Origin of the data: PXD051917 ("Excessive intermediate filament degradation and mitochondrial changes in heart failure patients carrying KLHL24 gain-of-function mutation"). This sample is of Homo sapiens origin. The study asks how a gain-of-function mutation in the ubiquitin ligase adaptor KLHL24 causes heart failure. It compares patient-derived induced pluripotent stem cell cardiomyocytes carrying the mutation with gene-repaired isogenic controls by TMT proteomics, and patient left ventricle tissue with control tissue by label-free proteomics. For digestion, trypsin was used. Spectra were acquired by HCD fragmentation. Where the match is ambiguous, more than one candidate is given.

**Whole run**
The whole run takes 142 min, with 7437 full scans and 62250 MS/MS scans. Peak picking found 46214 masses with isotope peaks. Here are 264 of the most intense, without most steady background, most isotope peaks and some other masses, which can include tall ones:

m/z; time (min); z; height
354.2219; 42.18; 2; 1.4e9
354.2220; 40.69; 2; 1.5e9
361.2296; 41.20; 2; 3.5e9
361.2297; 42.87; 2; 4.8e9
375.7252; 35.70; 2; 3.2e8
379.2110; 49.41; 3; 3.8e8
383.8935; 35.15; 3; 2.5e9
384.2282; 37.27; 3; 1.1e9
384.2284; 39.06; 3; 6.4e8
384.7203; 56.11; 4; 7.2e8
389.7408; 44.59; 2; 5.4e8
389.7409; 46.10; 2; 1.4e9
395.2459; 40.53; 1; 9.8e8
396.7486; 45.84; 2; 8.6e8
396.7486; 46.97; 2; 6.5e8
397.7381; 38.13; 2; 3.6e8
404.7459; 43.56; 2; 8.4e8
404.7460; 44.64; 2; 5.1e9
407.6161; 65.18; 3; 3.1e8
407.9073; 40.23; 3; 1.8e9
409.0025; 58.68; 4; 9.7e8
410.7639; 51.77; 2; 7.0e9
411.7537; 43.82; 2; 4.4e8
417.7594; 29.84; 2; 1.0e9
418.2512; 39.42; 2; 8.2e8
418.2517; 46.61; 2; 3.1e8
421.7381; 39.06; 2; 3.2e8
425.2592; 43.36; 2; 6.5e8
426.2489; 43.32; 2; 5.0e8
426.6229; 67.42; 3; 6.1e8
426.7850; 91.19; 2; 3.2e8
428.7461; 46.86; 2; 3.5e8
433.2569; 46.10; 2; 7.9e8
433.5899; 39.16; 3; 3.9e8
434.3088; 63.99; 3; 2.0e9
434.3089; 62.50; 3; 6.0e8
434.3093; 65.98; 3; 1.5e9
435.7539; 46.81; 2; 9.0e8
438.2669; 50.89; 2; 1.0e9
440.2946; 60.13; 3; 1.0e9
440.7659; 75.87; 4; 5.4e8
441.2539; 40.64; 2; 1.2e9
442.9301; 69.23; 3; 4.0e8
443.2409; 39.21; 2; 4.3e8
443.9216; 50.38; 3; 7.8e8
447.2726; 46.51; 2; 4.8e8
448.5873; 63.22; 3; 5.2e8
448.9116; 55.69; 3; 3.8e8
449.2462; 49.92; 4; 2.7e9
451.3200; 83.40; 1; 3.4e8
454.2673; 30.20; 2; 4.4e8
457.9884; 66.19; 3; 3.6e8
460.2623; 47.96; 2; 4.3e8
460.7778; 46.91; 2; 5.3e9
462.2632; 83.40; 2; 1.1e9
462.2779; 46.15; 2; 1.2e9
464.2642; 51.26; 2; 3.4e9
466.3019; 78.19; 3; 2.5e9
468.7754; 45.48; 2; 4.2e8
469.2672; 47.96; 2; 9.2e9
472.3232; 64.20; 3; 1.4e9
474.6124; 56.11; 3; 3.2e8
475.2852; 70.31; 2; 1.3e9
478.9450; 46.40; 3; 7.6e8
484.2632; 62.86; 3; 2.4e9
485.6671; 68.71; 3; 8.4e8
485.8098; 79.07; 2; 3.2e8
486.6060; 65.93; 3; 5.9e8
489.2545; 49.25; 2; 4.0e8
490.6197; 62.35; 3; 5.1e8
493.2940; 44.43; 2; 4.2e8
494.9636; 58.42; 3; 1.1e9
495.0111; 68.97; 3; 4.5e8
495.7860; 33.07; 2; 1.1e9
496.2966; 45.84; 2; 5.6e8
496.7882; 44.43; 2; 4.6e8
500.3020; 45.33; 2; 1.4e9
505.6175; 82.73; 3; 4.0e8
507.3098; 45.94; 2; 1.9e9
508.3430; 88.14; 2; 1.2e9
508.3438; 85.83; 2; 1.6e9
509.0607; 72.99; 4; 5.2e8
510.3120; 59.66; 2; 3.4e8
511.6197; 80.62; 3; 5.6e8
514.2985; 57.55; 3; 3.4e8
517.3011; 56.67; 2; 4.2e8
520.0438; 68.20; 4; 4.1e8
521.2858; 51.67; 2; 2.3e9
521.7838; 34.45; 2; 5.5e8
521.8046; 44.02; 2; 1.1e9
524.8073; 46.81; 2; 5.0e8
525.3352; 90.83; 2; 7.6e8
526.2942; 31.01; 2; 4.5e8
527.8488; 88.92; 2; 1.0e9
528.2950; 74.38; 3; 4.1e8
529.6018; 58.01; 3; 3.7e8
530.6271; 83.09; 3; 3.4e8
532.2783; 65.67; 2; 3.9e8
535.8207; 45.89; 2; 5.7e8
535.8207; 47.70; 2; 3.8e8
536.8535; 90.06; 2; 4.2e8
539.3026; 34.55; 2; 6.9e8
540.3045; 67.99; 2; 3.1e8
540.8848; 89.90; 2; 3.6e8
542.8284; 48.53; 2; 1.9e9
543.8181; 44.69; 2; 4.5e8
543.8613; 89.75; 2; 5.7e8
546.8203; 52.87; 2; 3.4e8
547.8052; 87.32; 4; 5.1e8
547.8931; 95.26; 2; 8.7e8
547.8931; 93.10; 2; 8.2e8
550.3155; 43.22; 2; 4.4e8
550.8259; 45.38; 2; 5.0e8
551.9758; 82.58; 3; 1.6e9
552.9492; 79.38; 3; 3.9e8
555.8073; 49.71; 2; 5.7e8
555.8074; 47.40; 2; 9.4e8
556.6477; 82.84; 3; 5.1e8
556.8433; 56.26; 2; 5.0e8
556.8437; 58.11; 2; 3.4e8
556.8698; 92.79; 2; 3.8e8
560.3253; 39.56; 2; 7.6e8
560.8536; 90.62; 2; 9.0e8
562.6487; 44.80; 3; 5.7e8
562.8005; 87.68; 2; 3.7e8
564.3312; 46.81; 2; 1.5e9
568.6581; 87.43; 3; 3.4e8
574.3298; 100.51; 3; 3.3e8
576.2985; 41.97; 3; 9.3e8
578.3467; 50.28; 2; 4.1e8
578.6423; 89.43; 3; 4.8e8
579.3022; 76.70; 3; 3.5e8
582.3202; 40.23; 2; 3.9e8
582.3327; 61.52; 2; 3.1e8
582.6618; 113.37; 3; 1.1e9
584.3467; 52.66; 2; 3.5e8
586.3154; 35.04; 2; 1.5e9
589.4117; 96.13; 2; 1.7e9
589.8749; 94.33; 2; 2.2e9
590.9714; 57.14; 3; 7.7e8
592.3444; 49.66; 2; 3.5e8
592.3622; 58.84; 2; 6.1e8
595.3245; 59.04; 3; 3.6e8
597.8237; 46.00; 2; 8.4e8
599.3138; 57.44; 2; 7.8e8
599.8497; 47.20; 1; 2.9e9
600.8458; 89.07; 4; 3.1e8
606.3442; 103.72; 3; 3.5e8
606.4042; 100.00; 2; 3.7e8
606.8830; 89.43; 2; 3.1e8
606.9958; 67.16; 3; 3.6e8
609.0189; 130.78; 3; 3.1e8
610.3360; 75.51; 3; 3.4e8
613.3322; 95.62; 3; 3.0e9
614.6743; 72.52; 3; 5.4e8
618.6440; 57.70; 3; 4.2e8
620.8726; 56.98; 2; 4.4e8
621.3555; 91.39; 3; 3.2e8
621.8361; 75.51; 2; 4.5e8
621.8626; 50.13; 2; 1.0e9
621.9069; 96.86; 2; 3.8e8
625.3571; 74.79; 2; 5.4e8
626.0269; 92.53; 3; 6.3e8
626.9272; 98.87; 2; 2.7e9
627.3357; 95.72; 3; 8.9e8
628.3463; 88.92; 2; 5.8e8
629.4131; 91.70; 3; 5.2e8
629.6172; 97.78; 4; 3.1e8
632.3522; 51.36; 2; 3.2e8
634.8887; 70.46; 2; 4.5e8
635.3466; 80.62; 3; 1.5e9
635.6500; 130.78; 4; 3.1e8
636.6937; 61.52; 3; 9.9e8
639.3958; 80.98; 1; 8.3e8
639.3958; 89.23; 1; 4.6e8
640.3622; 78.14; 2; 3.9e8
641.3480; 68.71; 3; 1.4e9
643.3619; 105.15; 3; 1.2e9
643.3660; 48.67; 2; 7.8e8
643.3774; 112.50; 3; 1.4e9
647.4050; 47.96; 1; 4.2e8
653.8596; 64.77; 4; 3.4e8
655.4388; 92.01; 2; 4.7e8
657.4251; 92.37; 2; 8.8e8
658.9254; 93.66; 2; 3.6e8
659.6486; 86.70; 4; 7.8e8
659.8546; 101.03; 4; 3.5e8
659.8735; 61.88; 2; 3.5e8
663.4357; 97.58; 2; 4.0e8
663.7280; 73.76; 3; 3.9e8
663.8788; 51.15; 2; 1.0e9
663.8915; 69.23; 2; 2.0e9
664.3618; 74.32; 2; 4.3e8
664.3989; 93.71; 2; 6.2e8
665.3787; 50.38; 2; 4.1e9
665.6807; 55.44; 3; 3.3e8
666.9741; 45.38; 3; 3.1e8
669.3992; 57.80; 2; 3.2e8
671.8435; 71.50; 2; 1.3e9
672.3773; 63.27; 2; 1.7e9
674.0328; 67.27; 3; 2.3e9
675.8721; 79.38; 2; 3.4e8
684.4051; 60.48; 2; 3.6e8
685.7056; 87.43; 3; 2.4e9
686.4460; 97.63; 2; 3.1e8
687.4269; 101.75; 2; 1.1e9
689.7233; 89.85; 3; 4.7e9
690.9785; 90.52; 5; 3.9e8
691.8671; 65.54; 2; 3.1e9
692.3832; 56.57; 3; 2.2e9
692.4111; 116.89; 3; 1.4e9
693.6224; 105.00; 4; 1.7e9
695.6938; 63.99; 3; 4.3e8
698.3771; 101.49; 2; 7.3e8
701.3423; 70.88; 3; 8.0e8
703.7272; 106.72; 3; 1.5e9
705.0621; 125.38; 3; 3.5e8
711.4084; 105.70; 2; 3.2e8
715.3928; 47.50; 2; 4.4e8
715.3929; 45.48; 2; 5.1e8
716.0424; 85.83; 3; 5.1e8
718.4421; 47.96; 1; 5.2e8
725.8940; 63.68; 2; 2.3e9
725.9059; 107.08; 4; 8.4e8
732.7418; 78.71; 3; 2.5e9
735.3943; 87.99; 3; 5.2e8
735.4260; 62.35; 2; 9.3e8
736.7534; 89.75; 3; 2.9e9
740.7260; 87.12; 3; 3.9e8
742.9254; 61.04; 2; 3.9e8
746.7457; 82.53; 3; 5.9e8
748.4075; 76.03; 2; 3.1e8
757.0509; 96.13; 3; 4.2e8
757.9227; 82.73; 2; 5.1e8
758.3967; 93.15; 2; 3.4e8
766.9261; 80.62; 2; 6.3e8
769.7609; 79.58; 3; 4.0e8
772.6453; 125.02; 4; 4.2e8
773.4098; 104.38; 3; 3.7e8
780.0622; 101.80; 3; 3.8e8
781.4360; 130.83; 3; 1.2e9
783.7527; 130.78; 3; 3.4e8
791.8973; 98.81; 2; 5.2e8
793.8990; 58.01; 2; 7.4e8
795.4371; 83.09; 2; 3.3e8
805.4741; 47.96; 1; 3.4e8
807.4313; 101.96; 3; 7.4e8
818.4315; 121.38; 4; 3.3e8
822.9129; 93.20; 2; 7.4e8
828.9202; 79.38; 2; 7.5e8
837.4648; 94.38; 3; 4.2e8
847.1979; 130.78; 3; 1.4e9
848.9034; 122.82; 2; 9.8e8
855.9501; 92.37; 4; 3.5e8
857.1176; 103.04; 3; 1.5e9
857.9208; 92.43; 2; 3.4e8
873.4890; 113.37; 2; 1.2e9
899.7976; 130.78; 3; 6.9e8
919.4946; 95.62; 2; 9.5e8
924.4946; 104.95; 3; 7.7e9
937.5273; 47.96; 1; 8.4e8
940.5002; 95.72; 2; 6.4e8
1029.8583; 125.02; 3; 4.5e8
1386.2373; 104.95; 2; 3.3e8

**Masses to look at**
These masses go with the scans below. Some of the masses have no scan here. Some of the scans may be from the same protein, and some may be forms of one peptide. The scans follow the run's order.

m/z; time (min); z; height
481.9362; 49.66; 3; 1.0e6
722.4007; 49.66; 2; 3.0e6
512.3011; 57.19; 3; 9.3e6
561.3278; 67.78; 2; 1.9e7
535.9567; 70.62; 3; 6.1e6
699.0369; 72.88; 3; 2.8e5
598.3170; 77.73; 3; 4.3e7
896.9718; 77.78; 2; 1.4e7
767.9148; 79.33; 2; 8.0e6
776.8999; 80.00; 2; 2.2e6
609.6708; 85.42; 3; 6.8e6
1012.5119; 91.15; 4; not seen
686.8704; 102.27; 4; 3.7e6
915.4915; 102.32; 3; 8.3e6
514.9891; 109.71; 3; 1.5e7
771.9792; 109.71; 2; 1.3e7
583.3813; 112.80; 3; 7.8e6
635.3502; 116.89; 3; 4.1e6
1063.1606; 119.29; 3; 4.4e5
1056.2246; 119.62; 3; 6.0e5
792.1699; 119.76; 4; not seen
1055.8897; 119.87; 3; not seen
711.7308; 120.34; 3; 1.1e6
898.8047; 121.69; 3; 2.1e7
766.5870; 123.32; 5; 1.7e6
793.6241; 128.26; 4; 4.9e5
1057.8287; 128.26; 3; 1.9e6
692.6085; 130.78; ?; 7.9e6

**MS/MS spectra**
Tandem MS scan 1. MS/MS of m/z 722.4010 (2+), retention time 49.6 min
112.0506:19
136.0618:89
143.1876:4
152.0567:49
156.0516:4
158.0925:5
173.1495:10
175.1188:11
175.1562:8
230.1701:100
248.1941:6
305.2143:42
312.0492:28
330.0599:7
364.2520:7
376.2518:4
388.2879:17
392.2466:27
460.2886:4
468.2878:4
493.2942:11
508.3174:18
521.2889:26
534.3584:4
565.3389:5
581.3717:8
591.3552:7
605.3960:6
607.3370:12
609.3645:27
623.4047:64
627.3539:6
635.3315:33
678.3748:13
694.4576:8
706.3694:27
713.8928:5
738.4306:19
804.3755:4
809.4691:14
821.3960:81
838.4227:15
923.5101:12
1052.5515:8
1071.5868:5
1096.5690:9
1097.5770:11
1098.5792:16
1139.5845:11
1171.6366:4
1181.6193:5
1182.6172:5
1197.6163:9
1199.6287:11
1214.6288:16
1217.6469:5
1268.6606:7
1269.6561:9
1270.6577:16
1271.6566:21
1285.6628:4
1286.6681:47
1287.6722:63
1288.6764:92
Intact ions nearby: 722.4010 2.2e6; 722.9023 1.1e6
Peak labels: 305.2143: tag ion, 364.2520: a(1), 392.2466: b(1), 493.2942: a(2), 521.2889: b(2), 605.3960: y(3)-H2O, 607.3370: a(3), 623.4047: y(3), 627.3539: b(6)^2+, 635.3315: b(3), 678.3748: a(4), 706.3694: b(4), 713.8928: prec-NH3^2+, 738.4306: y(4), 804.3755: b(5)-NH3, 809.4691: y(5), 821.3960: b(5), 923.5101: y(6), 1052.5515: y(7)
Sequence: (tmtpro)-SENADK(tmtpro)TA (very high)

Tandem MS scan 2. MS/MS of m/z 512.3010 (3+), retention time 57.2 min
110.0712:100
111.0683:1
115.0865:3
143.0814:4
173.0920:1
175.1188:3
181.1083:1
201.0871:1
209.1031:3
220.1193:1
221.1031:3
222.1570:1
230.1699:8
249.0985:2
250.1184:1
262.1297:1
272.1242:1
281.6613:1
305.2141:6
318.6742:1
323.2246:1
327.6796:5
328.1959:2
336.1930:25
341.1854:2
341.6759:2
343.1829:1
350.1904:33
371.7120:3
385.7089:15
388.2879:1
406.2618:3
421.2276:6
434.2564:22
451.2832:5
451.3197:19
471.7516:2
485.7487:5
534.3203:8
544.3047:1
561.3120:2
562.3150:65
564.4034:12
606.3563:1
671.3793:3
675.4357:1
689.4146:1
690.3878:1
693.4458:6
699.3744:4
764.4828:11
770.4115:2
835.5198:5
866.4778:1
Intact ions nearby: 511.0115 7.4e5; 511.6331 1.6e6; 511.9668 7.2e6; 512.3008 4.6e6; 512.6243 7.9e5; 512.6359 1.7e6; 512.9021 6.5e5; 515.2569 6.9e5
Peak labels: 110.0712: imm(H), 115.0865: internal AA-CO, 143.0814: internal AA, 173.0920: internal AE-CO, 181.1083: internal HA-CO, 201.0871: internal AE, 209.1031: internal HA, 272.1242: internal AAE, 305.2141: tag ion, 341.1854: b(3)-H2O^2+, 341.6759: b(3)-NH3^2+, 350.1904: b(3)^2+, 385.7089: b(4)^2+, 406.2618: a(1), 421.2276: b(5)^2+, 434.2564: b(1), 451.3197: y(1), 485.7487: b(6)^2+, 534.3203: a(2), 544.3047: b(2)-H2O, 562.3150: b(2), 564.4034: y(2), 671.3793: a(3), 675.4357: y(3)-H2O, 693.4458: y(3), 699.3744: b(3), 764.4828: y(4), 770.4115: b(4), 835.5198: y(5)
Sequence: (tmtpro)-EQHAAELK(tmtpro) picked at isotope +1 (high)

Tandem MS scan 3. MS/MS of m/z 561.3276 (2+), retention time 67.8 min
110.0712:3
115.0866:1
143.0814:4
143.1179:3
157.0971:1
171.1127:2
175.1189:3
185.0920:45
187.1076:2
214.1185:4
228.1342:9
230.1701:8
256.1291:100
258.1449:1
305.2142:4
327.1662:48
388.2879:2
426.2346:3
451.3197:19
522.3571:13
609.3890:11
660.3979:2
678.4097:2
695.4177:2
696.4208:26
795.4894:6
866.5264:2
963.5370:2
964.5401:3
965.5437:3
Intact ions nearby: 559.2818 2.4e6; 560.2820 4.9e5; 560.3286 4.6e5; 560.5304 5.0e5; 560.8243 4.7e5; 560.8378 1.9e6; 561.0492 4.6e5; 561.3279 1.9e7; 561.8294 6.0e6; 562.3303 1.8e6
Peak labels: 115.0866: internal AA-CO, 143.0814: internal AA, 143.1179: internal AV-CO, 157.0971: a(2), 171.1127: internal AV, 185.0920: b(2), 187.1076: internal VS, 214.1185: internal AAA, 228.1342: a(3), 256.1291: b(3), 258.1449: internal AVS, 305.2142: tag ion, 327.1662: b(4), 426.2346: b(5), 451.3197: y(1), 522.3571: y(2), 609.3890: y(3), 678.4097: y(4)-H2O, 696.4208: y(4), 795.4894: y(5), 866.5264: y(6)
Sequence: (ac)-AAAAVSSAK(tmtpro) (very high)

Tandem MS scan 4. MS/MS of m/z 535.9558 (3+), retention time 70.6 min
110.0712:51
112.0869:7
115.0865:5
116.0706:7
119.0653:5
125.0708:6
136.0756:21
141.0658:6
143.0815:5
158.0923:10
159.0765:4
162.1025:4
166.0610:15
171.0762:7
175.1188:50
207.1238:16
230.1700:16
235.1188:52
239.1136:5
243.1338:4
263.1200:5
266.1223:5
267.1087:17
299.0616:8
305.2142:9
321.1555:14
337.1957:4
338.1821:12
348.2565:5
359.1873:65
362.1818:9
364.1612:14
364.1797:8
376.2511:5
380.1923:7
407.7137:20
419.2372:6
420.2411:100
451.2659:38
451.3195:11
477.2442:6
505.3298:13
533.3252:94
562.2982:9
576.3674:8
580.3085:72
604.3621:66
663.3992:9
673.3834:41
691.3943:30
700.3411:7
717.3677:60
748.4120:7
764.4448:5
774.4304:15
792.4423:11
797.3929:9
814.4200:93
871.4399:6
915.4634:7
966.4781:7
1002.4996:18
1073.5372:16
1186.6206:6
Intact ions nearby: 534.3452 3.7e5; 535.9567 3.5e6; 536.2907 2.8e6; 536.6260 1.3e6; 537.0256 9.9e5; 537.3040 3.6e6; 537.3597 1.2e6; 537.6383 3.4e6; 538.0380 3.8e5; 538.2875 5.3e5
Peak labels: 110.0712: imm(H), 112.0869: imm(R-NH3), 136.0756: imm(Y), 141.0658: internal AS-H2O, 158.0923: y(1)-NH3, 159.0765: internal AS, 175.1188: y(1), 207.1238: internal PH-CO, 235.1188: internal PH, 239.1136: internal HE-CO, 243.1338: internal EL, 267.1087: internal HE, 305.2142: tag ion, 321.1555: y(2)-NH3, 338.1821: y(2), 359.1873: y(5)^2+, 362.1818: internal HEL-H2O, 364.1612: internal PHE, 380.1923: internal HEL, 407.7137: y(6)^2+, 420.2411: b(1), 451.2659: y(3), 477.2442: internal PHEL, 505.3298: a(2), 533.3252: b(2), 562.2982: y(4)-H2O, 576.3674: a(3), 580.3085: y(4), 604.3621: b(3), 663.3992: a(4), 673.3834: b(4)-H2O, 691.3943: b(4), 700.3411: y(5)-NH3, 717.3677: y(5), 764.4448: a(5), 774.4304: b(5)-H2O, 792.4423: b(5), 797.3929: y(6)-NH3, 814.4200: y(6), 915.4634: y(7), 1002.4996: y(8), 1073.5372: y(9), 1186.6206: y(10)
Sequence: (tmtpro)-DIASTPHELYR (very high)

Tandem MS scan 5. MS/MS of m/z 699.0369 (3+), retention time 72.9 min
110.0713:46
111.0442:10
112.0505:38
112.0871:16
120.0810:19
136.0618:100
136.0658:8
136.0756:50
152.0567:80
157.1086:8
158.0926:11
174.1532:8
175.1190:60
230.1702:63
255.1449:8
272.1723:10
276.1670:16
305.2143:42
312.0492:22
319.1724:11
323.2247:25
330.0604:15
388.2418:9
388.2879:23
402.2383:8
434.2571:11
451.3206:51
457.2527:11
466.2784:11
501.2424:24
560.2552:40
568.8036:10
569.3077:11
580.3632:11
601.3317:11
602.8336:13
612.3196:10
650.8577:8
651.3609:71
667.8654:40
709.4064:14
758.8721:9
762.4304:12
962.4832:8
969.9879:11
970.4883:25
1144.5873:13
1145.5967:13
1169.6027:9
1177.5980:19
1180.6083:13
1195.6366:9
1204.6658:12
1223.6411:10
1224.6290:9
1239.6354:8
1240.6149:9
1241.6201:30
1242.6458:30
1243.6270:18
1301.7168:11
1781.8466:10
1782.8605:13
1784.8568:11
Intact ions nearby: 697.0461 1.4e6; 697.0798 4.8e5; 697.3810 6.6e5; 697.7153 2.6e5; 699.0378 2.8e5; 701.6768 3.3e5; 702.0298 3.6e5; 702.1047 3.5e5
Peak labels: 112.0871: imm(R-NH3), 120.0810: imm(F), 136.0756: imm(Y), 305.2143: tag ion, 402.2383: b(4)^2+, 451.3206: y(1), 568.8036: b(7)^2+, 569.3077: b(7)^2+ M+1, 580.3632: y(2), 612.3196: b(8)^2+, 709.4064: y(3), 1195.6366: a(8), 1223.6411: b(8)
Sequence: (tmtpro)-RVNEFGESYEEK(tmtpro) (high)

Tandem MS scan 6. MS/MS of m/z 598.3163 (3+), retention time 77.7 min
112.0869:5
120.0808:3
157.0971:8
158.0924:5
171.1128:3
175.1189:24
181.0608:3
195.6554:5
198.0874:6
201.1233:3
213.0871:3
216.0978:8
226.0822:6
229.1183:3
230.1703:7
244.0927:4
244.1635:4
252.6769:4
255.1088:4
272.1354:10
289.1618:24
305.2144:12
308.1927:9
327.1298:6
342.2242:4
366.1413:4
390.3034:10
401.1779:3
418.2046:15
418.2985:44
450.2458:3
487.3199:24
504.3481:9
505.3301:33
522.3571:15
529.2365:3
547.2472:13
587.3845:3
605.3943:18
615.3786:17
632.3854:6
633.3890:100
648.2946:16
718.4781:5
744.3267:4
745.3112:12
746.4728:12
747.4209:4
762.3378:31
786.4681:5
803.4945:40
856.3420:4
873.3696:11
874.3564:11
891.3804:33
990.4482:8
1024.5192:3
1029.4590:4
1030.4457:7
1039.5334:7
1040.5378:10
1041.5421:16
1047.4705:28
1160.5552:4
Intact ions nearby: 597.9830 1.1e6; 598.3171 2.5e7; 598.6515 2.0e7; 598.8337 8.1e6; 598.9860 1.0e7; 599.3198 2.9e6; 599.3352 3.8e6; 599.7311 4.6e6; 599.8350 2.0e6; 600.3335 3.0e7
Peak labels: 112.0869: imm(R-NH3), 157.0971: internal GV, 158.0924: y(1)-NH3, 171.1128: internal IG, 175.1189: y(1), 198.0874: internal SQ-H2O, 201.1233: internal VE-CO, 216.0978: internal SQ, 226.0822: internal EN-H2O, 229.1183: internal VE, 244.0927: internal EN, 272.1354: y(2)-NH3, 289.1618: y(2), 305.2144: tag ion, 390.3034: a(1), 401.1779: y(3)-NH3, 418.2046: y(3), 418.2985: b(1), 487.3199: b(2)-H2O, 505.3301: b(2), 529.2365: y(4)-H2O, 547.2472: y(4), 605.3943: a(3), 615.3786: b(3)-H2O, 633.3890: b(3), 648.2946: y(5), 718.4781: a(4), 744.3267: y(6)-H2O, 745.3112: y(6)-NH3, 746.4728: b(4), 762.3378: y(6), 786.4681: b(5)-NH3, 803.4945: b(5), 873.3696: y(7)-H2O, 874.3564: y(7)-NH3, 891.3804: y(7), 990.4482: y(8), 1029.4590: y(9)-H2O, 1030.4457: y(9)-NH3, 1047.4705: y(9), 1160.5552: y(10)
Sequence: (tmtpro)-LSQIGVENTEENR (very high)

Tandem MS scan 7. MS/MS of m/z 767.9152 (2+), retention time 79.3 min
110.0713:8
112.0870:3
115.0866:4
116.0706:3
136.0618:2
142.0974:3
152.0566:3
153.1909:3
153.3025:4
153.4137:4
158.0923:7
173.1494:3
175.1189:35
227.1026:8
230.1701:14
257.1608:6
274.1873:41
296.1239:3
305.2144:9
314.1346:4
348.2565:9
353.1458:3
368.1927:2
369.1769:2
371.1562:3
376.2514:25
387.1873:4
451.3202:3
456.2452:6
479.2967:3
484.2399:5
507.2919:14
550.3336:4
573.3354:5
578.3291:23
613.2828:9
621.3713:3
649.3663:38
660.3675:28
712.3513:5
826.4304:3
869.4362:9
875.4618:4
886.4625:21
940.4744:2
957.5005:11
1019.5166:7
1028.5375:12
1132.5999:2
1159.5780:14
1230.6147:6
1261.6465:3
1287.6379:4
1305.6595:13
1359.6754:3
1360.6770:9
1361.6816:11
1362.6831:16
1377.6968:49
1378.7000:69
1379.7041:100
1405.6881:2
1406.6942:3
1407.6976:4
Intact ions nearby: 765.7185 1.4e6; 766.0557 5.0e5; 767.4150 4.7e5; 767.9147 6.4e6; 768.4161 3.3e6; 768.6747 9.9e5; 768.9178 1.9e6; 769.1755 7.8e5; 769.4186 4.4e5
Peak labels: 112.0870: imm(R-NH3), 158.0923: y(1)-NH3, 175.1189: y(1), 227.1026: internal PE, 257.1608: y(2)-NH3, 274.1873: y(2), 296.1239: internal PES-H2O, 305.2144: tag ion, 314.1346: internal PES, 348.2565: a(1), 369.1769: internal AAPE, 371.1562: internal PESG, 376.2514: b(1), 387.1873: internal ESGL, 479.2967: a(2), 484.2399: internal PESGL, 507.2919: b(2), 550.3336: a(3), 573.3354: y(5), 578.3291: b(3), 613.2828: internal PESGLE, 621.3713: a(4), 649.3663: b(4), 660.3675: y(6), 869.4362: y(8)-NH3, 875.4618: b(6), 886.4625: y(8), 940.4744: y(9)-NH3, 957.5005: y(9), 1019.5166: b(8), 1028.5375: y(10), 1132.5999: b(9), 1159.5780: y(11), 1261.6465: b(10)
Sequence: (tmtpro)-AMAAPESGLEVR (very high)

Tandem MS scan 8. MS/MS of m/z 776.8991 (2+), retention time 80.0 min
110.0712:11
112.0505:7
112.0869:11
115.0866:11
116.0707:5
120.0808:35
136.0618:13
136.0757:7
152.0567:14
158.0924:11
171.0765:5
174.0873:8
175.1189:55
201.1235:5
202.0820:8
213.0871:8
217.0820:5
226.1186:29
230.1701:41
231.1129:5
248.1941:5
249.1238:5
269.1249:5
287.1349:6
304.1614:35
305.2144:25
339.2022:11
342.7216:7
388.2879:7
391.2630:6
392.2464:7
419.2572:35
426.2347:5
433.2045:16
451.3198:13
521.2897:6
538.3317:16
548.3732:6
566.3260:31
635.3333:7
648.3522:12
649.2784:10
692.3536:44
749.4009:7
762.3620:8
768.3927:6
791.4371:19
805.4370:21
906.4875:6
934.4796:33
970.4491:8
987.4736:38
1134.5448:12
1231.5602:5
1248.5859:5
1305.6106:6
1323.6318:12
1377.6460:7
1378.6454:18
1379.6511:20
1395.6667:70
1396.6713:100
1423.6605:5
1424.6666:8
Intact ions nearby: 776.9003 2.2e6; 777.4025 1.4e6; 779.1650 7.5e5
Peak labels: 112.0869: imm(R-NH3), 120.0808: imm(F), 158.0924: y(1)-NH3, 175.1189: y(1), 287.1349: y(2)-NH3, 304.1614: y(2), 305.2144: tag ion, 339.2022: internal PQL, 391.2630: a(1), 419.2572: b(1), 426.2347: internal PQLS, 433.2045: y(3), 538.3317: a(2), 566.3260: b(2), 649.2784: y(5), 762.3620: y(6), 768.3927: prec-NH3^2+, 791.4371: b(4), 970.4491: y(8)-NH3, 987.4736: y(8), 1134.5448: y(9)
Sequence: (tmtpro)-NFPQLSEEER (very high)

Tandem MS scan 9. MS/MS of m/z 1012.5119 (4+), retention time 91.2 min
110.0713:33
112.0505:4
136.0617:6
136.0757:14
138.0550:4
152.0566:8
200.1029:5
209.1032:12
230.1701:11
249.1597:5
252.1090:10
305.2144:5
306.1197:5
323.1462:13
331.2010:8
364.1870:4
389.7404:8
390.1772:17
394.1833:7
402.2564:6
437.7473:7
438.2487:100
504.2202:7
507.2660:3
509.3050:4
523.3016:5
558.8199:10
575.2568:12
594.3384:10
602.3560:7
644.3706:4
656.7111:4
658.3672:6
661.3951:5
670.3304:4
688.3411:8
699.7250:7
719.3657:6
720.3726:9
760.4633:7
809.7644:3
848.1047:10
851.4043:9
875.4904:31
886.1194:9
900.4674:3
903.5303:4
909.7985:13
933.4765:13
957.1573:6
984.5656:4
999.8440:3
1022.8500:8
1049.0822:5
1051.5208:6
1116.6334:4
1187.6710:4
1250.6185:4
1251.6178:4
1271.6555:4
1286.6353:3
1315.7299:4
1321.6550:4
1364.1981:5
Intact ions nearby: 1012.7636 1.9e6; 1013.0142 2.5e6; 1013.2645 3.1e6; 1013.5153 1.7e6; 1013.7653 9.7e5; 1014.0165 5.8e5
Peak labels: 110.0713: imm(H), 136.0757: imm(Y), 200.1029: internal GAA, 305.2144: tag ion, 323.1462: internal ANH, 331.2010: b(3)^2+, 364.1870: internal SLY, 390.1772: y(3), 394.1833: internal ANHA, 504.2202: y(4), 575.2568: y(5), 644.3706: b(3)-NH3, 661.3951: b(3), 688.3411: y(6), 760.4633: b(4), 851.4043: y(7), 1051.5208: y(9), 1250.6185: y(11), 1251.6178: y(11) M+1, 1321.6550: y(12)
Sequence: (tmtpro)-RAEVNGLAAQGK(tmtpro)YEGSGEDGGAAAQSLYIANHAY (high)

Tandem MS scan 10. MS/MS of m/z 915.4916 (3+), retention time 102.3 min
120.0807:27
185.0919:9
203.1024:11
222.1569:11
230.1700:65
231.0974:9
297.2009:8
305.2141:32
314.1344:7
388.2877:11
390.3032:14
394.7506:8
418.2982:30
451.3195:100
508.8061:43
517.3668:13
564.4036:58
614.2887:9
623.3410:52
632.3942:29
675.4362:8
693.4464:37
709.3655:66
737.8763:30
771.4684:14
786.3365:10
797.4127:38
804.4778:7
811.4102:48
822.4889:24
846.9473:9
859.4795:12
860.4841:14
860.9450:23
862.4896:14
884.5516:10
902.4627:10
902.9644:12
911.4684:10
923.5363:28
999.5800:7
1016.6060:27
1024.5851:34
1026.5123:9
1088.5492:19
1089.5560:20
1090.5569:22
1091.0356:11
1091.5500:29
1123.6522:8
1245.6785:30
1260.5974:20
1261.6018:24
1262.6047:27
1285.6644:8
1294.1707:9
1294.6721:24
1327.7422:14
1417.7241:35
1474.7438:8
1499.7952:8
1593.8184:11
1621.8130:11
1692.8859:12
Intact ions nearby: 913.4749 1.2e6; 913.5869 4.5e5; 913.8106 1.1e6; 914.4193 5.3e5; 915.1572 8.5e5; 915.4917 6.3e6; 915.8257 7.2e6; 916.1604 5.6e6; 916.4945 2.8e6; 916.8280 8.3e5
Peak labels: 120.0807: imm(F), 185.0919: internal TT-H2O, 203.1024: internal TT, 231.0974: internal TE, 305.2141: tag ion, 390.3032: a(1), 394.7506: b(4)^2+, 418.2982: b(1), 451.3195: y(1), 508.8061: b(6)^2+, 517.3668: b(2), 564.4036: y(2), 623.3410: b(8)^2+, 632.3942: b(3), 675.4362: y(3)-H2O, 693.4464: y(3), 709.3655: b(10)^2+, 737.8763: b(11)^2+, 771.4684: b(4)-NH3, 804.4778: y(4)-H2O, 811.4102: b(12)^2+, 822.4889: y(4), 860.9450: b(13)^2+, 884.5516: b(5)-NH3, 902.4627: b(14)-H2O^2+, 902.9644: b(14)-H2O^2+ M+1, 911.4684: b(14)^2+, 923.5363: y(5), 999.5800: b(6)-NH3, 1016.6060: b(6), 1024.5851: y(6), 1026.5123: b(16)^2+, 1091.0356: b(17)^2+, 1123.6522: y(7), 1245.6785: b(8), 1285.6644: b(9)-NH3, 1327.7422: y(9), 1417.7241: b(10), 1474.7438: b(11), 1499.7952: y(11), 1593.8184: a(12), 1621.8130: b(12)
Sequence: (tmtpro)-IVDRIDNDGDGFVTTEELK(tmtpro) (very high)

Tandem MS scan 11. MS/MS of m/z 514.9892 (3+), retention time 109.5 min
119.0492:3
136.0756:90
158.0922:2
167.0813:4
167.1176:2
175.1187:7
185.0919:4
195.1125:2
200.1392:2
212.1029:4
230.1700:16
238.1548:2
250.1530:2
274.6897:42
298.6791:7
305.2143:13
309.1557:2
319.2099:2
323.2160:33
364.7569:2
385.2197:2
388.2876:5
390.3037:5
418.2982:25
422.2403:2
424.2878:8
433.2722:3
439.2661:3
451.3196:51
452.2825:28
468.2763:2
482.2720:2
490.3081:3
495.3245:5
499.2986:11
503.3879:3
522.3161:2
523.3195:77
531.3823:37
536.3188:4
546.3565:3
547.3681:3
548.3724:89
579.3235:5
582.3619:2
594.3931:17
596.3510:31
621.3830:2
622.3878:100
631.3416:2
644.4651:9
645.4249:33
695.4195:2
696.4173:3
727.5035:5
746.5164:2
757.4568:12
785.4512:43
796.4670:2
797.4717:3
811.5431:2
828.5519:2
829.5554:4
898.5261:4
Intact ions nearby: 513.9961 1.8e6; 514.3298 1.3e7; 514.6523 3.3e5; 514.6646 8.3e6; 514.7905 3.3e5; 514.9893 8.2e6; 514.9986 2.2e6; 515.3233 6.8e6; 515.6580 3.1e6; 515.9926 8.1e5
Peak labels: 136.0756: imm(Y), 167.1176: internal PP-CO, 195.1125: internal PP, 274.6897: y(2)^2+, 305.2143: tag ion, 323.2160: y(3)^2+, 424.2878: a(1), 451.3196: y(1), 452.2825: b(1), 495.3245: a(2), 523.3195: b(2), 548.3724: y(2), 594.3931: a(3), 622.3878: b(3), 645.4249: y(3), 757.4568: a(4), 785.4512: b(4)
Sequence: (tmtpro)-FAVYLPPK(tmtpro) (very high)
Probably co-isolated: (tmtpro)-ILITTVPPNLR, 3+, precursor 514.33. Ions: 175.1187: y(1), 499.2986: y(4), 531.3823: b(2), 596.3510: y(5), 644.4651: b(3), 695.4195: y(6), 796.4670: y(7)

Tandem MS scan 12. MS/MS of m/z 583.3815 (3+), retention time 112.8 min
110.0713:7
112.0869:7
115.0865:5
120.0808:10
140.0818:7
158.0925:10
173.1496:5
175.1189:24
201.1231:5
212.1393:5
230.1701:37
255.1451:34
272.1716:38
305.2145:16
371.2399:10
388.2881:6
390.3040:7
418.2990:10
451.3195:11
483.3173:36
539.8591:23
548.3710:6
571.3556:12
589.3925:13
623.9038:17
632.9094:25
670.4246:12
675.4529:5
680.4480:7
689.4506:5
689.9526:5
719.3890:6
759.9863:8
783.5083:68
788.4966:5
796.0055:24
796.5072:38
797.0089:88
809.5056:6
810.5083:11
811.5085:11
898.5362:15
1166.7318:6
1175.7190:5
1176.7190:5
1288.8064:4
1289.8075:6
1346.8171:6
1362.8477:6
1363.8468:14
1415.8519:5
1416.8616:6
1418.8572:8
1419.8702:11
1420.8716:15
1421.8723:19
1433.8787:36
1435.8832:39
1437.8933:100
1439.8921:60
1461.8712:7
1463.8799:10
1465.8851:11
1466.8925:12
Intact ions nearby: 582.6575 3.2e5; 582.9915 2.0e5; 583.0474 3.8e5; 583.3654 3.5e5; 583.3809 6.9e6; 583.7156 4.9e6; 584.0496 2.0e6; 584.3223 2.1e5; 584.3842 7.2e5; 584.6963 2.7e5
Peak labels: 112.0869: imm(R-NH3), 158.0925: y(1)-NH3, 175.1189: y(1), 255.1451: y(2)-NH3, 272.1716: y(2), 305.2145: tag ion, 371.2399: y(3), 390.3040: a(1), 418.2990: b(1), 483.3173: b(3)^2+, 539.8591: b(4)^2+, 571.3556: y(5), 589.3925: b(5)^2+, 623.9038: b(6)-H2O^2+, 632.9094: b(6)^2+, 670.4246: y(6), 680.4480: b(7)-H2O^2+, 689.4506: b(7)^2+, 689.9526: b(7)^2+ M+1, 783.5083: y(7), 898.5362: y(8)
Sequence: (tmtpro)-LK(tmtpro)DIVSLVPR (very high)

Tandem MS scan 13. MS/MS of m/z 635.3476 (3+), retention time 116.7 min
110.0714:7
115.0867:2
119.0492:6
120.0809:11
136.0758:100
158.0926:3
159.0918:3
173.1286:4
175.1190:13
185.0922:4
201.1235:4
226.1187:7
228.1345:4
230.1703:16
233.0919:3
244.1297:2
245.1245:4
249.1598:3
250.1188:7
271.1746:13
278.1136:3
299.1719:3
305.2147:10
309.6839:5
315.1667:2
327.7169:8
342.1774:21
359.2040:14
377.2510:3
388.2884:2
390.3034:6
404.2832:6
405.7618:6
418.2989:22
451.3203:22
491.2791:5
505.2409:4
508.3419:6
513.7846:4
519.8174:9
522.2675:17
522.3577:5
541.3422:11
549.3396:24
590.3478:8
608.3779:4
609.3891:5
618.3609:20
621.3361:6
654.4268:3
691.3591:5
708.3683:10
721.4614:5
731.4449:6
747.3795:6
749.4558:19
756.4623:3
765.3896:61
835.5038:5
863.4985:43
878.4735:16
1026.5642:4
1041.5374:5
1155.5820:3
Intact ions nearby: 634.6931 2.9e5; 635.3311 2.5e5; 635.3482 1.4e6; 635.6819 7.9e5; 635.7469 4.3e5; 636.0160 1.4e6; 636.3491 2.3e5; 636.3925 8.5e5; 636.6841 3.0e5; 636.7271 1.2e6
Peak labels: 136.0758: imm(Y), 158.0926: y(1)-NH3, 173.1286: internal SI-CO, 175.1190: y(1), 185.0922: internal PS, 201.1235: internal SI, 226.1187: internal GSV-H2O, 228.1345: internal IN, 244.1297: internal GSV, 245.1245: y(2)-NH3, 250.1188: internal NY-CO, 278.1136: internal NY, 305.2147: tag ion, 315.1667: internal SIN, 342.1774: y(3)-NH3, 359.2040: y(3), 390.3034: a(1), 418.2989: b(1), 505.2409: y(4)-NH3, 522.2675: y(4), 549.3396: b(2), 608.3779: a(3), 618.3609: b(3)-H2O, 621.3361: y(5), 708.3683: y(6), 721.4614: a(4), 731.4449: b(4)-H2O, 747.3795: y(7)-H2O, 749.4558: b(4), 765.3896: y(7), 835.5038: a(5), 863.4985: b(5), 878.4735: y(8), 1026.5642: b(6), 1041.5374: y(9), 1155.5820: y(10)
Sequence: (tmtpro)-LMSINYLGSVYPSR (very high)

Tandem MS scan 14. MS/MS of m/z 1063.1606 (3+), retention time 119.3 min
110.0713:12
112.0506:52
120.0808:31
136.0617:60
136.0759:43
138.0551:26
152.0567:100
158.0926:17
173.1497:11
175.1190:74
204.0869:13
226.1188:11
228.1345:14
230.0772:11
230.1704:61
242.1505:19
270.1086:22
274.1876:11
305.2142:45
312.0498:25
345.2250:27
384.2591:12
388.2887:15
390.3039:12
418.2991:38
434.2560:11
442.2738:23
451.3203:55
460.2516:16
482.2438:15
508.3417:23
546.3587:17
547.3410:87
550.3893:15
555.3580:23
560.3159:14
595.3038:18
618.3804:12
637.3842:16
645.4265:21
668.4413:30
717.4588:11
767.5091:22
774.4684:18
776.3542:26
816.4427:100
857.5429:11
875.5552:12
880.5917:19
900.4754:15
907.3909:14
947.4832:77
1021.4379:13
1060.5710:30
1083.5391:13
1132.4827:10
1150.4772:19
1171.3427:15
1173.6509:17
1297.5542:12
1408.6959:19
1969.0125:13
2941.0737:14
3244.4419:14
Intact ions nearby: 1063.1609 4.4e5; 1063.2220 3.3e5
Peak labels: 120.0808: imm(F), 158.0926: y(1)-NH3, 175.1190: y(1), 270.1086: internal PGD, 274.1876: y(2), 305.2142: tag ion, 345.2250: y(3), 390.3039: a(1), 418.2991: b(1), 460.2516: y(4), 547.3410: b(2), 776.3542: y(7), 816.4427: b(5), 907.3909: y(8), 947.4832: b(6), 1021.4379: y(9), 1060.5710: b(7), 1150.4772: y(10), 1173.6509: b(8), 1297.5542: y(11)
Sequence: (tmtpro)-IEPGDMLLQVNDM(ox)NFENMSNDDAVR (very high)

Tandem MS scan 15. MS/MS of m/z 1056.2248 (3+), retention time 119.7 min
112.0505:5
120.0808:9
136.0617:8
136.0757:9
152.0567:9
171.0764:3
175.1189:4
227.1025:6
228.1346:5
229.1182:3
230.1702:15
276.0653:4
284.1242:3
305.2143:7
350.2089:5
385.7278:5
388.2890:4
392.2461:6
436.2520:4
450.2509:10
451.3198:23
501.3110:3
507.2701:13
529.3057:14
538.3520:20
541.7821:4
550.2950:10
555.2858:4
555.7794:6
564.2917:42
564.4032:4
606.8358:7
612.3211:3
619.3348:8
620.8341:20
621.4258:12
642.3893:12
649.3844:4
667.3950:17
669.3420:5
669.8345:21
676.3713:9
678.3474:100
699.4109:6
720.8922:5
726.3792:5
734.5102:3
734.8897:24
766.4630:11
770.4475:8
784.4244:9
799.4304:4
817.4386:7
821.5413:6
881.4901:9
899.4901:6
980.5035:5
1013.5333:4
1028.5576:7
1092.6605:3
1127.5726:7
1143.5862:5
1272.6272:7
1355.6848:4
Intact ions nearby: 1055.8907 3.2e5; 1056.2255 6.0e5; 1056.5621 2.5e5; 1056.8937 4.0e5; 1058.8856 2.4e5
Peak labels: 120.0808: imm(F), 228.1346: internal NI, 229.1182: internal ID, 305.2143: tag ion, 350.2089: b(4)^2+, 385.7278: b(5)^2+, 392.2461: b(1), 450.2509: b(6)^2+, 451.3198: y(1), 501.3110: a(2), 507.2701: b(7)^2+, 529.3057: b(2), 538.3520: y(2), 555.2858: b(8)-H2O^2+, 555.7794: b(8)-NH3^2+, 564.2917: b(8)^2+, 612.3211: b(9)-NH3^2+, 620.8341: b(9)^2+, 642.3893: b(3), 649.3844: y(3)-H2O, 667.3950: y(3), 669.3420: b(10)-H2O^2+, 669.8345: b(10)-NH3^2+, 678.3474: b(10)^2+, 699.4109: b(4), 726.3792: b(11)-NH3^2+, 734.8897: b(11)^2+, 766.4630: y(4), 770.4475: b(5), 784.4244: b(12)^2+, 881.4901: y(5), 899.4901: b(6), 1013.5333: b(7), 1028.5576: y(6), 1127.5726: b(8), 1143.5862: y(7), 1272.6272: y(8), 1355.6848: b(10)
Sequence: (tmtpro)-SHLGAENNIDLVLNVEDFDVESK(tmtpro) picked at isotope +1 (very high)

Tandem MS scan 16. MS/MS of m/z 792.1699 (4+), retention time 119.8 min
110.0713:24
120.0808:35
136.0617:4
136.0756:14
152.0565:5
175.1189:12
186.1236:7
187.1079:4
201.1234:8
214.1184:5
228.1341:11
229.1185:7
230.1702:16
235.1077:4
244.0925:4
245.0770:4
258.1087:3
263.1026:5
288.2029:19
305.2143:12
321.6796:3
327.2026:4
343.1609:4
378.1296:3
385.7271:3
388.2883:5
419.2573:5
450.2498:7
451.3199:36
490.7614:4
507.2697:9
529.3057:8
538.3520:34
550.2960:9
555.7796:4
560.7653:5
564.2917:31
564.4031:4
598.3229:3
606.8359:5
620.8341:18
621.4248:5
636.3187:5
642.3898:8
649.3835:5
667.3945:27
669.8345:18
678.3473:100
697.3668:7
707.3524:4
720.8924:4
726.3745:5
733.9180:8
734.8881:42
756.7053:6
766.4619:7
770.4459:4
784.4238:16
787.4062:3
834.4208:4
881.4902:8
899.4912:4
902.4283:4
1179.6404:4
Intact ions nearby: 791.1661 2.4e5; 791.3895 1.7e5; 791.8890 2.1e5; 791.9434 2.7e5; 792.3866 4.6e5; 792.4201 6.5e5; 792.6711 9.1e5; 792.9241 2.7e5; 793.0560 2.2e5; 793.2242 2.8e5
Peak labels: 110.0713: imm(H), 120.0808: imm(F), 186.1236: internal NV-CO, 201.1234: internal ID-CO, 214.1184: internal NV, 228.1341: internal NI, 229.1185: internal ID, 235.1077: internal DF-CO, 244.0925: internal EN, 245.0770: internal ED, 258.1087: internal GAE, 263.1026: internal DF, 305.2143: tag ion, 327.2026: internal VLN, 343.1609: internal NID, 378.1296: internal DFD, 385.7271: b(5)^2+, 450.2498: b(6)^2+, 451.3199: y(1), 507.2697: b(7)^2+, 529.3057: b(2), 538.3520: y(2), 555.7796: b(8)-NH3^2+, 564.2917: b(8)^2+, 620.8341: b(9)^2+, 642.3898: b(3), 649.3835: y(3)-H2O, 667.3945: y(3), 669.8345: b(10)-NH3^2+, 678.3473: b(10)^2+, 726.3745: b(11)-NH3^2+, 734.8881: b(11)^2+, 766.4619: y(4), 770.4459: b(5), 784.4238: b(12)^2+, 881.4902: y(5), 899.4912: b(6)
Sequence: (tmtpro)-SHLGAENNIDLVLNVEDFDVESK(tmtpro) (very high)

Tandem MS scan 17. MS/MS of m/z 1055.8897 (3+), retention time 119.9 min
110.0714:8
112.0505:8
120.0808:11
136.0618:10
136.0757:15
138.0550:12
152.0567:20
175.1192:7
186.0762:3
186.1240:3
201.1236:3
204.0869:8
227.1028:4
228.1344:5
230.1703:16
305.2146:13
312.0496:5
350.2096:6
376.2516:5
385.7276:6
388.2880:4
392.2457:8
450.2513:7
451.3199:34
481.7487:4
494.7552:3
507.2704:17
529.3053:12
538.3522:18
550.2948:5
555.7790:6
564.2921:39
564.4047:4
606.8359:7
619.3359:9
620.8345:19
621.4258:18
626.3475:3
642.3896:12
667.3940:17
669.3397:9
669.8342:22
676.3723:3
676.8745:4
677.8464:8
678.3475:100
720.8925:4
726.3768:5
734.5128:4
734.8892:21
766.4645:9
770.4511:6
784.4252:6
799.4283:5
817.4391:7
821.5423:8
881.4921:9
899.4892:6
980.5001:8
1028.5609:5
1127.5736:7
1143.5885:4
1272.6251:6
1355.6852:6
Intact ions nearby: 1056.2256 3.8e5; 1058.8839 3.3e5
The same neutral mass as scan 16, in a different charge state and at about the same time. Shared peaks include that scan's b(10)^2+, b(11)^2+, b(12)^2+, y(1), y(2), y(3), y(4) and y(5).
Peak labels: 110.0714: imm(H), 120.0808: imm(F), 228.1344: internal NI, 305.2146: tag ion, 350.2096: b(4)^2+, 385.7276: b(5)^2+, 392.2457: b(1), 450.2513: b(6)^2+, 451.3199: y(1), 507.2704: b(7)^2+, 529.3053: b(2), 538.3522: y(2), 555.7790: b(8)-NH3^2+, 564.2921: b(8)^2+, 620.8345: b(9)^2+, 642.3896: b(3), 667.3940: y(3), 669.3397: b(10)-H2O^2+, 669.8342: b(10)-NH3^2+, 678.3475: b(10)^2+, 726.3768: b(11)-NH3^2+, 734.8892: b(11)^2+, 766.4645: y(4), 770.4511: b(5), 784.4252: b(12)^2+, 881.4921: y(5), 899.4892: b(6), 1028.5609: y(6), 1127.5736: b(8), 1143.5885: y(7), 1272.6251: y(8), 1355.6852: b(10)
Sequence: (tmtpro)-SHLGAENNIDLVLNVEDFDVESK(tmtpro) (very high)

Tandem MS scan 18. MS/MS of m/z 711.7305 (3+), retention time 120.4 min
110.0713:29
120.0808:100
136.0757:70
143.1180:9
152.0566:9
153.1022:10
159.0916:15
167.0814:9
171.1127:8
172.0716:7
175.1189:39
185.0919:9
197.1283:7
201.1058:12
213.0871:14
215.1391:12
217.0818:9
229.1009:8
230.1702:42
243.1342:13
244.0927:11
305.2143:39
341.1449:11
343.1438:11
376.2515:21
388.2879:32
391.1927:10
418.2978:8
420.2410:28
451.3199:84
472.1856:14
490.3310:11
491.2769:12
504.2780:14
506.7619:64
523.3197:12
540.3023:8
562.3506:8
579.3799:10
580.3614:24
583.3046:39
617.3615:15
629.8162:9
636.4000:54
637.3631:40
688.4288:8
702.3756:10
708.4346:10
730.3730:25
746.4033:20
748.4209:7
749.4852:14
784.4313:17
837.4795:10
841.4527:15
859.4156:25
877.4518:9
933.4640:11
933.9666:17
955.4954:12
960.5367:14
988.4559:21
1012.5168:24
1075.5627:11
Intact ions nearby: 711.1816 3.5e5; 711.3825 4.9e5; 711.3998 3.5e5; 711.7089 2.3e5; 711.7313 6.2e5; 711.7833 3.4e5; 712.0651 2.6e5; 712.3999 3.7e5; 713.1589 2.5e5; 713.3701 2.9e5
Peak labels: 120.0808: imm(F), 305.2143: tag ion, 376.2515: b(1), 451.3199: y(1), 523.3197: b(2), 562.3506: y(2)-NH3, 579.3799: y(2), 636.4000: y(3), 637.3631: b(3), 749.4852: y(4), 784.4313: b(4), 841.4527: b(5), 955.4954: b(6), 1012.5168: b(7)
Sequence: (tmtpro)-AFNFGNGLQMLGQK(tmtpro) (very high)

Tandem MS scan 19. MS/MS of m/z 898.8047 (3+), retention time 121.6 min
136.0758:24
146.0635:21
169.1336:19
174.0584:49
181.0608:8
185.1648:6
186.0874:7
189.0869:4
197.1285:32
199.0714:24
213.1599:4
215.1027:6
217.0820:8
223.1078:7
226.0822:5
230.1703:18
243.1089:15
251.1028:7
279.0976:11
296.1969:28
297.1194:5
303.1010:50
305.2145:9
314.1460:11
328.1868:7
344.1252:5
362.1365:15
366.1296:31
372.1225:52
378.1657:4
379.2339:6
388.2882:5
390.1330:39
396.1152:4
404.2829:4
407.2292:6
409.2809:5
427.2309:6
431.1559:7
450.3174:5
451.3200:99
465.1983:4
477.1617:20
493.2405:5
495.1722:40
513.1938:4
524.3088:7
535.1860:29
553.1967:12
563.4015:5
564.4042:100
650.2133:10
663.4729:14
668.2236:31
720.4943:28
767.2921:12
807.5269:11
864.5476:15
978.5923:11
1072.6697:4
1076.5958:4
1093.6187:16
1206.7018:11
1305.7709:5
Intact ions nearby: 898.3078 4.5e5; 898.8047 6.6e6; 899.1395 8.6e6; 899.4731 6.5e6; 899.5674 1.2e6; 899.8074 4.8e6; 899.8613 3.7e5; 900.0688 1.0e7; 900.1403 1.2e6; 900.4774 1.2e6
Peak labels: 136.0758: imm(Y), 146.0635: a(1), 169.1336: internal PV-CO, 174.0584: b(1), 185.1648: internal VI-CO, 186.0874: internal AN, 189.0869: internal ES-CO, 197.1285: internal PV, 199.0714: internal ES-H2O, 213.1599: internal VI, 215.1027: internal DV, 217.0820: internal ES, 223.1078: internal SY-CO, 243.1089: internal NQ, 251.1028: internal SY, 279.0976: internal YD, 296.1969: internal PVV, 303.1010: b(2), 305.2145: tag ion, 314.1460: internal ANQ, 328.1868: internal DVI, 362.1365: a(3), 366.1296: internal SYD, 372.1225: b(3)-H2O, 378.1657: internal YDV, 390.1330: b(3), 409.2809: internal PVVI, 427.2309: internal IANQ, 451.3200: y(1), 465.1983: internal SYDV, 495.1722: internal ESYD, 524.3088: internal PVVID, 535.1860: b(4)-H2O, 553.1967: b(4), 564.4042: y(2), 650.2133: b(5)-H2O, 663.4729: y(3), 668.2236: b(5), 720.4943: y(4), 767.2921: b(6), 807.5269: y(5), 864.5476: y(6), 978.5923: y(7), 1076.5958: y(8)-NH3, 1093.6187: y(8), 1206.7018: y(9), 1305.7709: y(10)
Sequence: (ac)-MESYDVIANQPVVIDNGSGVIK(tmtpro) (very high)

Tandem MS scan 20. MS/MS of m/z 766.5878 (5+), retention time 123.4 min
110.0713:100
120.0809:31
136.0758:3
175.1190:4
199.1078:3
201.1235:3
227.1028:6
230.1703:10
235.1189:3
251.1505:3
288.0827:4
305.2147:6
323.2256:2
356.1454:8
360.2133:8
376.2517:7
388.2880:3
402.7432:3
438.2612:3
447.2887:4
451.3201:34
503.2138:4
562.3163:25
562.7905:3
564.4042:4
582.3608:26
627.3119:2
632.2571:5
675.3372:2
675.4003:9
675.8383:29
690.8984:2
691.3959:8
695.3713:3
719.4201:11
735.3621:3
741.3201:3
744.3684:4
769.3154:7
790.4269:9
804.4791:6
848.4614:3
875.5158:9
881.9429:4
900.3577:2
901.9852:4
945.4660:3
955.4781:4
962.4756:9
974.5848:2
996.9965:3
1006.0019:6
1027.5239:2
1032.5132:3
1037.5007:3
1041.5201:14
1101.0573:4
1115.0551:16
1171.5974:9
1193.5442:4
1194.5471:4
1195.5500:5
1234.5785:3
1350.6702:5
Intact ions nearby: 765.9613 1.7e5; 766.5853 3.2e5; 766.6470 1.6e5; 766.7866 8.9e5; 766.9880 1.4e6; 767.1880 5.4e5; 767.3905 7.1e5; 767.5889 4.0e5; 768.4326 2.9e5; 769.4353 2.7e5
Peak labels: 110.0713: imm(H), 120.0809: imm(F), 199.1078: internal PE-CO, 227.1028: internal PE, 235.1189: internal HP, 251.1505: internal LH, 288.0827: internal N(deam)GD, 305.2147: tag ion, 356.1454: internal PEE, 360.2133: y(3)^2+, 376.2517: b(1), 447.2887: b(2), 451.3201: y(1), 503.2138: internal PEEF, 562.3163: b(3), 562.7905: y(6)^2+, 582.3608: y(2), 627.3119: y(7)^2+, 632.2571: internal PEEFE, 675.4003: b(4), 675.8383: y(8)^2+, 719.4201: y(3), 735.3621: y(9)-H2O^2+, 744.3684: y(9)^2+, 769.3154: internal PEEFEH, 790.4269: b(5), 848.4614: y(4), 881.9429: b(14)^2+, 945.4660: b(23)^3+, 955.4781: b(15)^2+, 962.4756: b(7), 996.9965: b(16)-H2O^2+, 1006.0019: b(16)^2+, 1032.5132: b(17)-H2O^2+, 1037.5007: b(25)^3+, 1041.5201: b(17)^2+, 1115.0551: b(18)^2+, 1171.5974: b(19)^2+, 1350.6702: y(8)
Sequence: (tmtpro)-AADLN(deam)GDLTATREEFTAFLHPEEFEHMK(tmtpro) (very high)

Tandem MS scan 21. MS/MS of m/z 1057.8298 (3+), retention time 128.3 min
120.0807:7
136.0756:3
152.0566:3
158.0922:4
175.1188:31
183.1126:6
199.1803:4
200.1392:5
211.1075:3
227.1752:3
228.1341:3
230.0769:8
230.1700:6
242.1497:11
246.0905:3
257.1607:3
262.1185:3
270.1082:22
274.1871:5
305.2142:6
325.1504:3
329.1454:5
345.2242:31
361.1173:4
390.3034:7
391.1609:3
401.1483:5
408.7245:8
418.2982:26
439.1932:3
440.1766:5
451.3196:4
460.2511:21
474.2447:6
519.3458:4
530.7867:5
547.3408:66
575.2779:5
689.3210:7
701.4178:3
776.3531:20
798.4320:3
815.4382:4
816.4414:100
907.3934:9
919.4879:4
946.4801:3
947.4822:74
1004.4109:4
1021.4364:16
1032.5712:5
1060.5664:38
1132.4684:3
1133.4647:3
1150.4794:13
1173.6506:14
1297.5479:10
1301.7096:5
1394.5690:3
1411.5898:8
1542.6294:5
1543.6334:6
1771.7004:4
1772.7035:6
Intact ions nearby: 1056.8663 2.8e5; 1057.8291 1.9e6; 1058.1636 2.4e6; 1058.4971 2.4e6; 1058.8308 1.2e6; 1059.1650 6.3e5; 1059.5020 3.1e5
Relative to scan 14, this peptide measures about 15.99 Da lighter. The peaks in common include scan 14's y(2), y(3), y(4), y(7), y(8), y(9), y(10) and y(11).
Peak labels: 120.0807: imm(F), 158.0922: y(1)-NH3, 175.1188: y(1), 199.1803: internal LL-CO, 200.1392: internal QV-CO, 227.1752: internal LL, 228.1341: internal QV, 230.0769: internal ND, 242.1497: internal LQ, 246.0905: internal MN, 257.1607: y(2)-NH3, 262.1185: internal NF, 270.1082: internal PGD, 274.1871: y(2), 305.2142: tag ion, 329.1454: internal VND, 345.2242: y(3), 361.1173: internal NDM, 390.3034: a(1), 391.1609: internal NFE, 401.1483: internal PGDM, 418.2982: b(1), 460.2511: y(4), 519.3458: a(2), 547.3408: b(2), 575.2779: y(5), 689.3210: y(6), 701.4178: b(4), 776.3531: y(7), 798.4320: b(5)-H2O, 816.4414: b(5), 907.3934: y(8), 919.4879: a(6), 947.4822: b(6), 1004.4109: y(9)-NH3, 1021.4364: y(9), 1032.5712: a(7), 1060.5664: b(7), 1132.4684: y(10)-H2O, 1133.4647: y(10)-H2O M+1, 1150.4794: y(10), 1173.6506: b(8), 1297.5479: y(11), 1301.7096: b(9), 1394.5690: y(12)-NH3, 1411.5898: y(12), 1542.6294: y(13), 1543.6334: y(13) M+1, 1771.7004: y(15), 1772.7035: y(15) M+1
Sequence: (tmtpro)-IEPGDMLLQVNDMNFENMSNDDAVR (very high)

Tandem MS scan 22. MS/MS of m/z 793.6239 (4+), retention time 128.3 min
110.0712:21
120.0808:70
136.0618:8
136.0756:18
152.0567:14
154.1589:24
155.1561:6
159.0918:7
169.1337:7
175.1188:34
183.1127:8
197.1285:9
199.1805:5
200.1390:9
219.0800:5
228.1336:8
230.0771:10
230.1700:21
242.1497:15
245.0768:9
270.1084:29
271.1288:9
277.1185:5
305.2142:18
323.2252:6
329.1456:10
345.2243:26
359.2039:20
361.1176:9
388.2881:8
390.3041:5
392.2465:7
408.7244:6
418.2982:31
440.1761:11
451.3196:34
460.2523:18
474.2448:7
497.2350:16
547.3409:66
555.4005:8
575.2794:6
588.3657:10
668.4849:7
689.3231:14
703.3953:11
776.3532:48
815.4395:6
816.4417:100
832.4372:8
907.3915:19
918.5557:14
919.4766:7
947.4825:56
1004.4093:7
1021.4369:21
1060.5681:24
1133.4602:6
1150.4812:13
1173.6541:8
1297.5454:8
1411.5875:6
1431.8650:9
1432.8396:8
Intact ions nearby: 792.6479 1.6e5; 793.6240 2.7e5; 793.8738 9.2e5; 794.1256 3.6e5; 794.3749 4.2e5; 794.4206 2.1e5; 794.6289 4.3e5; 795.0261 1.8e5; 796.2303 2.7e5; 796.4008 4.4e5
Same neutral mass as scan 21, in a different charge state and at about the same time. Shared peaks include that scan's y(5), y(6), y(7), y(8), y(9), y(10), y(11) and y(12).
Peak labels: 120.0808: imm(F), 175.1188: y(1), 200.1390: internal QV-CO, 219.0800: internal MS, 228.1336: internal QV, 230.0771: internal ND, 242.1497: internal LQ, 270.1084: internal PGD, 277.1185: internal FE, 305.2142: tag ion, 329.1456: internal VND, 345.2243: y(3), 361.1176: internal NDM, 390.3041: a(1), 418.2982: b(1), 460.2523: y(4), 547.3409: b(2), 575.2794: y(5), 689.3231: y(6), 776.3532: y(7), 816.4417: b(5), 907.3915: y(8), 947.4825: b(6), 1004.4093: y(9)-NH3, 1021.4369: y(9), 1060.5681: b(7), 1133.4602: y(10)-NH3, 1150.4812: y(10), 1173.6541: b(8), 1297.5454: y(11), 1411.5875: y(12)
Sequence: (tmtpro)-IEPGDMLLQVNDMNFENMSNDDAVR (very high)

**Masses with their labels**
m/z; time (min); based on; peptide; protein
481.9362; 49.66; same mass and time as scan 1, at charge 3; (tmtpro)-SENADK(tmtpro)TA; KDSR
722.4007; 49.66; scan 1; (tmtpro)-SENADK(tmtpro)TA; KDSR
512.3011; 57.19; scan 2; (tmtpro)-EQHAAELK(tmtpro) picked at isotope +1; -
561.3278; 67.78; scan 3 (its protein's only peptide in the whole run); (ac)-AAAAVSSAK(tmtpro); MTHFS (rests on one peptide)
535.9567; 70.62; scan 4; (tmtpro)-DIASTPHELYR; COL6A2
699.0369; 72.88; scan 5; (tmtpro)-RVNEFGESYEEK(tmtpro); CLPTM1L
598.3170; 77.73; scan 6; (tmtpro)-LSQIGVENTEENR; ALDOC
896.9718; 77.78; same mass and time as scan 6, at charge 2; (tmtpro)-LSQIGVENTEENR; ALDOC
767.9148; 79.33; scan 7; (tmtpro)-AMAAPESGLEVR; DVL2
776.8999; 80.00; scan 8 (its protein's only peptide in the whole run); (tmtpro)-NFPQLSEEER; TMEM41B (rests on one peptide)
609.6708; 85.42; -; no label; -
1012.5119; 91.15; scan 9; (tmtpro)-RAEVNGLAAQGK(tmtpro)YEGSGEDGGAAAQSLYIANHAY; ALDOC
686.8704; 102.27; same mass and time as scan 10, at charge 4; (tmtpro)-IVDRIDNDGDGFVTTEELK(tmtpro); RCN1
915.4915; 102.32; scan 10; (tmtpro)-IVDRIDNDGDGFVTTEELK(tmtpro); RCN1
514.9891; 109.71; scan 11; (tmtpro)-FAVYLPPK(tmtpro); ESD
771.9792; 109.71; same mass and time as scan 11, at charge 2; (tmtpro)-FAVYLPPK(tmtpro); ESD
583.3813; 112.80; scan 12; (tmtpro)-LK(tmtpro)DIVSLVPR; ACSL3
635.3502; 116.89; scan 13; (tmtpro)-LMSINYLGSVYPSR; KDSR
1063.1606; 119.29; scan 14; (tmtpro)-IEPGDMLLQVNDM(ox)NFENMSNDDAVR; DVL2
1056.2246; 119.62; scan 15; (tmtpro)-SHLGAENNIDLVLNVEDFDVESK(tmtpro) picked at isotope +1; CLPTM1L
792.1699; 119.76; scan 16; (tmtpro)-SHLGAENNIDLVLNVEDFDVESK(tmtpro); CLPTM1L
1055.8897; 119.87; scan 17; (tmtpro)-SHLGAENNIDLVLNVEDFDVESK(tmtpro); CLPTM1L
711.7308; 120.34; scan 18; (tmtpro)-AFNFGNGLQMLGQK(tmtpro); ACSL3
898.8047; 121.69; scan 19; (ac)-MESYDVIANQPVVIDNGSGVIK(tmtpro); ACTR1A
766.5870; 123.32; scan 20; (tmtpro)-AADLN(deam)GDLTATREEFTAFLHPEEFEHMK(tmtpro); RCN1
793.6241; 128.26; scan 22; (tmtpro)-IEPGDMLLQVNDMNFENMSNDDAVR; DVL2
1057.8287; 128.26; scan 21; (tmtpro)-IEPGDMLLQVNDMNFENMSNDDAVR; DVL2
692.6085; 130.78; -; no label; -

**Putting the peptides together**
- Scans 1 and 13: 2 peptides of 3-ketodihydrosphingosine reductase (KDSR, Q06136). These scans cover residues 141-154 and 325-332 of its 332 residues.
- Scans 5, 15, 16 and 17: 2 peptides of Lipid scramblase CLPTM1L (CLPTM1L, Q96KA5). These scans cover residues 63-85 and 519-530 of its 538 residues.
- Scans 6 and 9: 2 peptides of Fructose-bisphosphate aldolase C (ALDOC, P09972). These scans cover residues 44-56 and 331-364 of its 364 residues.
- Scans 7, 14, 21 and 22: 2 peptides of Segment polarity protein dishevelled homolog DVL-2 (DVL2, O14641). These scans cover residues 311-335 and 429-440 of its 736 residues.
- Scans 10 and 20: 2 peptides of Reticulocalbin-1 (RCN1, Q15293). These scans cover residues 87-105 and 177-204 of its 331 residues.
- Scans 12 and 18: 2 peptides of Fatty acid CoA ligase Acsl3 (ACSL3, O95573). These scans cover residues 144-157 and 221-230 of its 720 residues.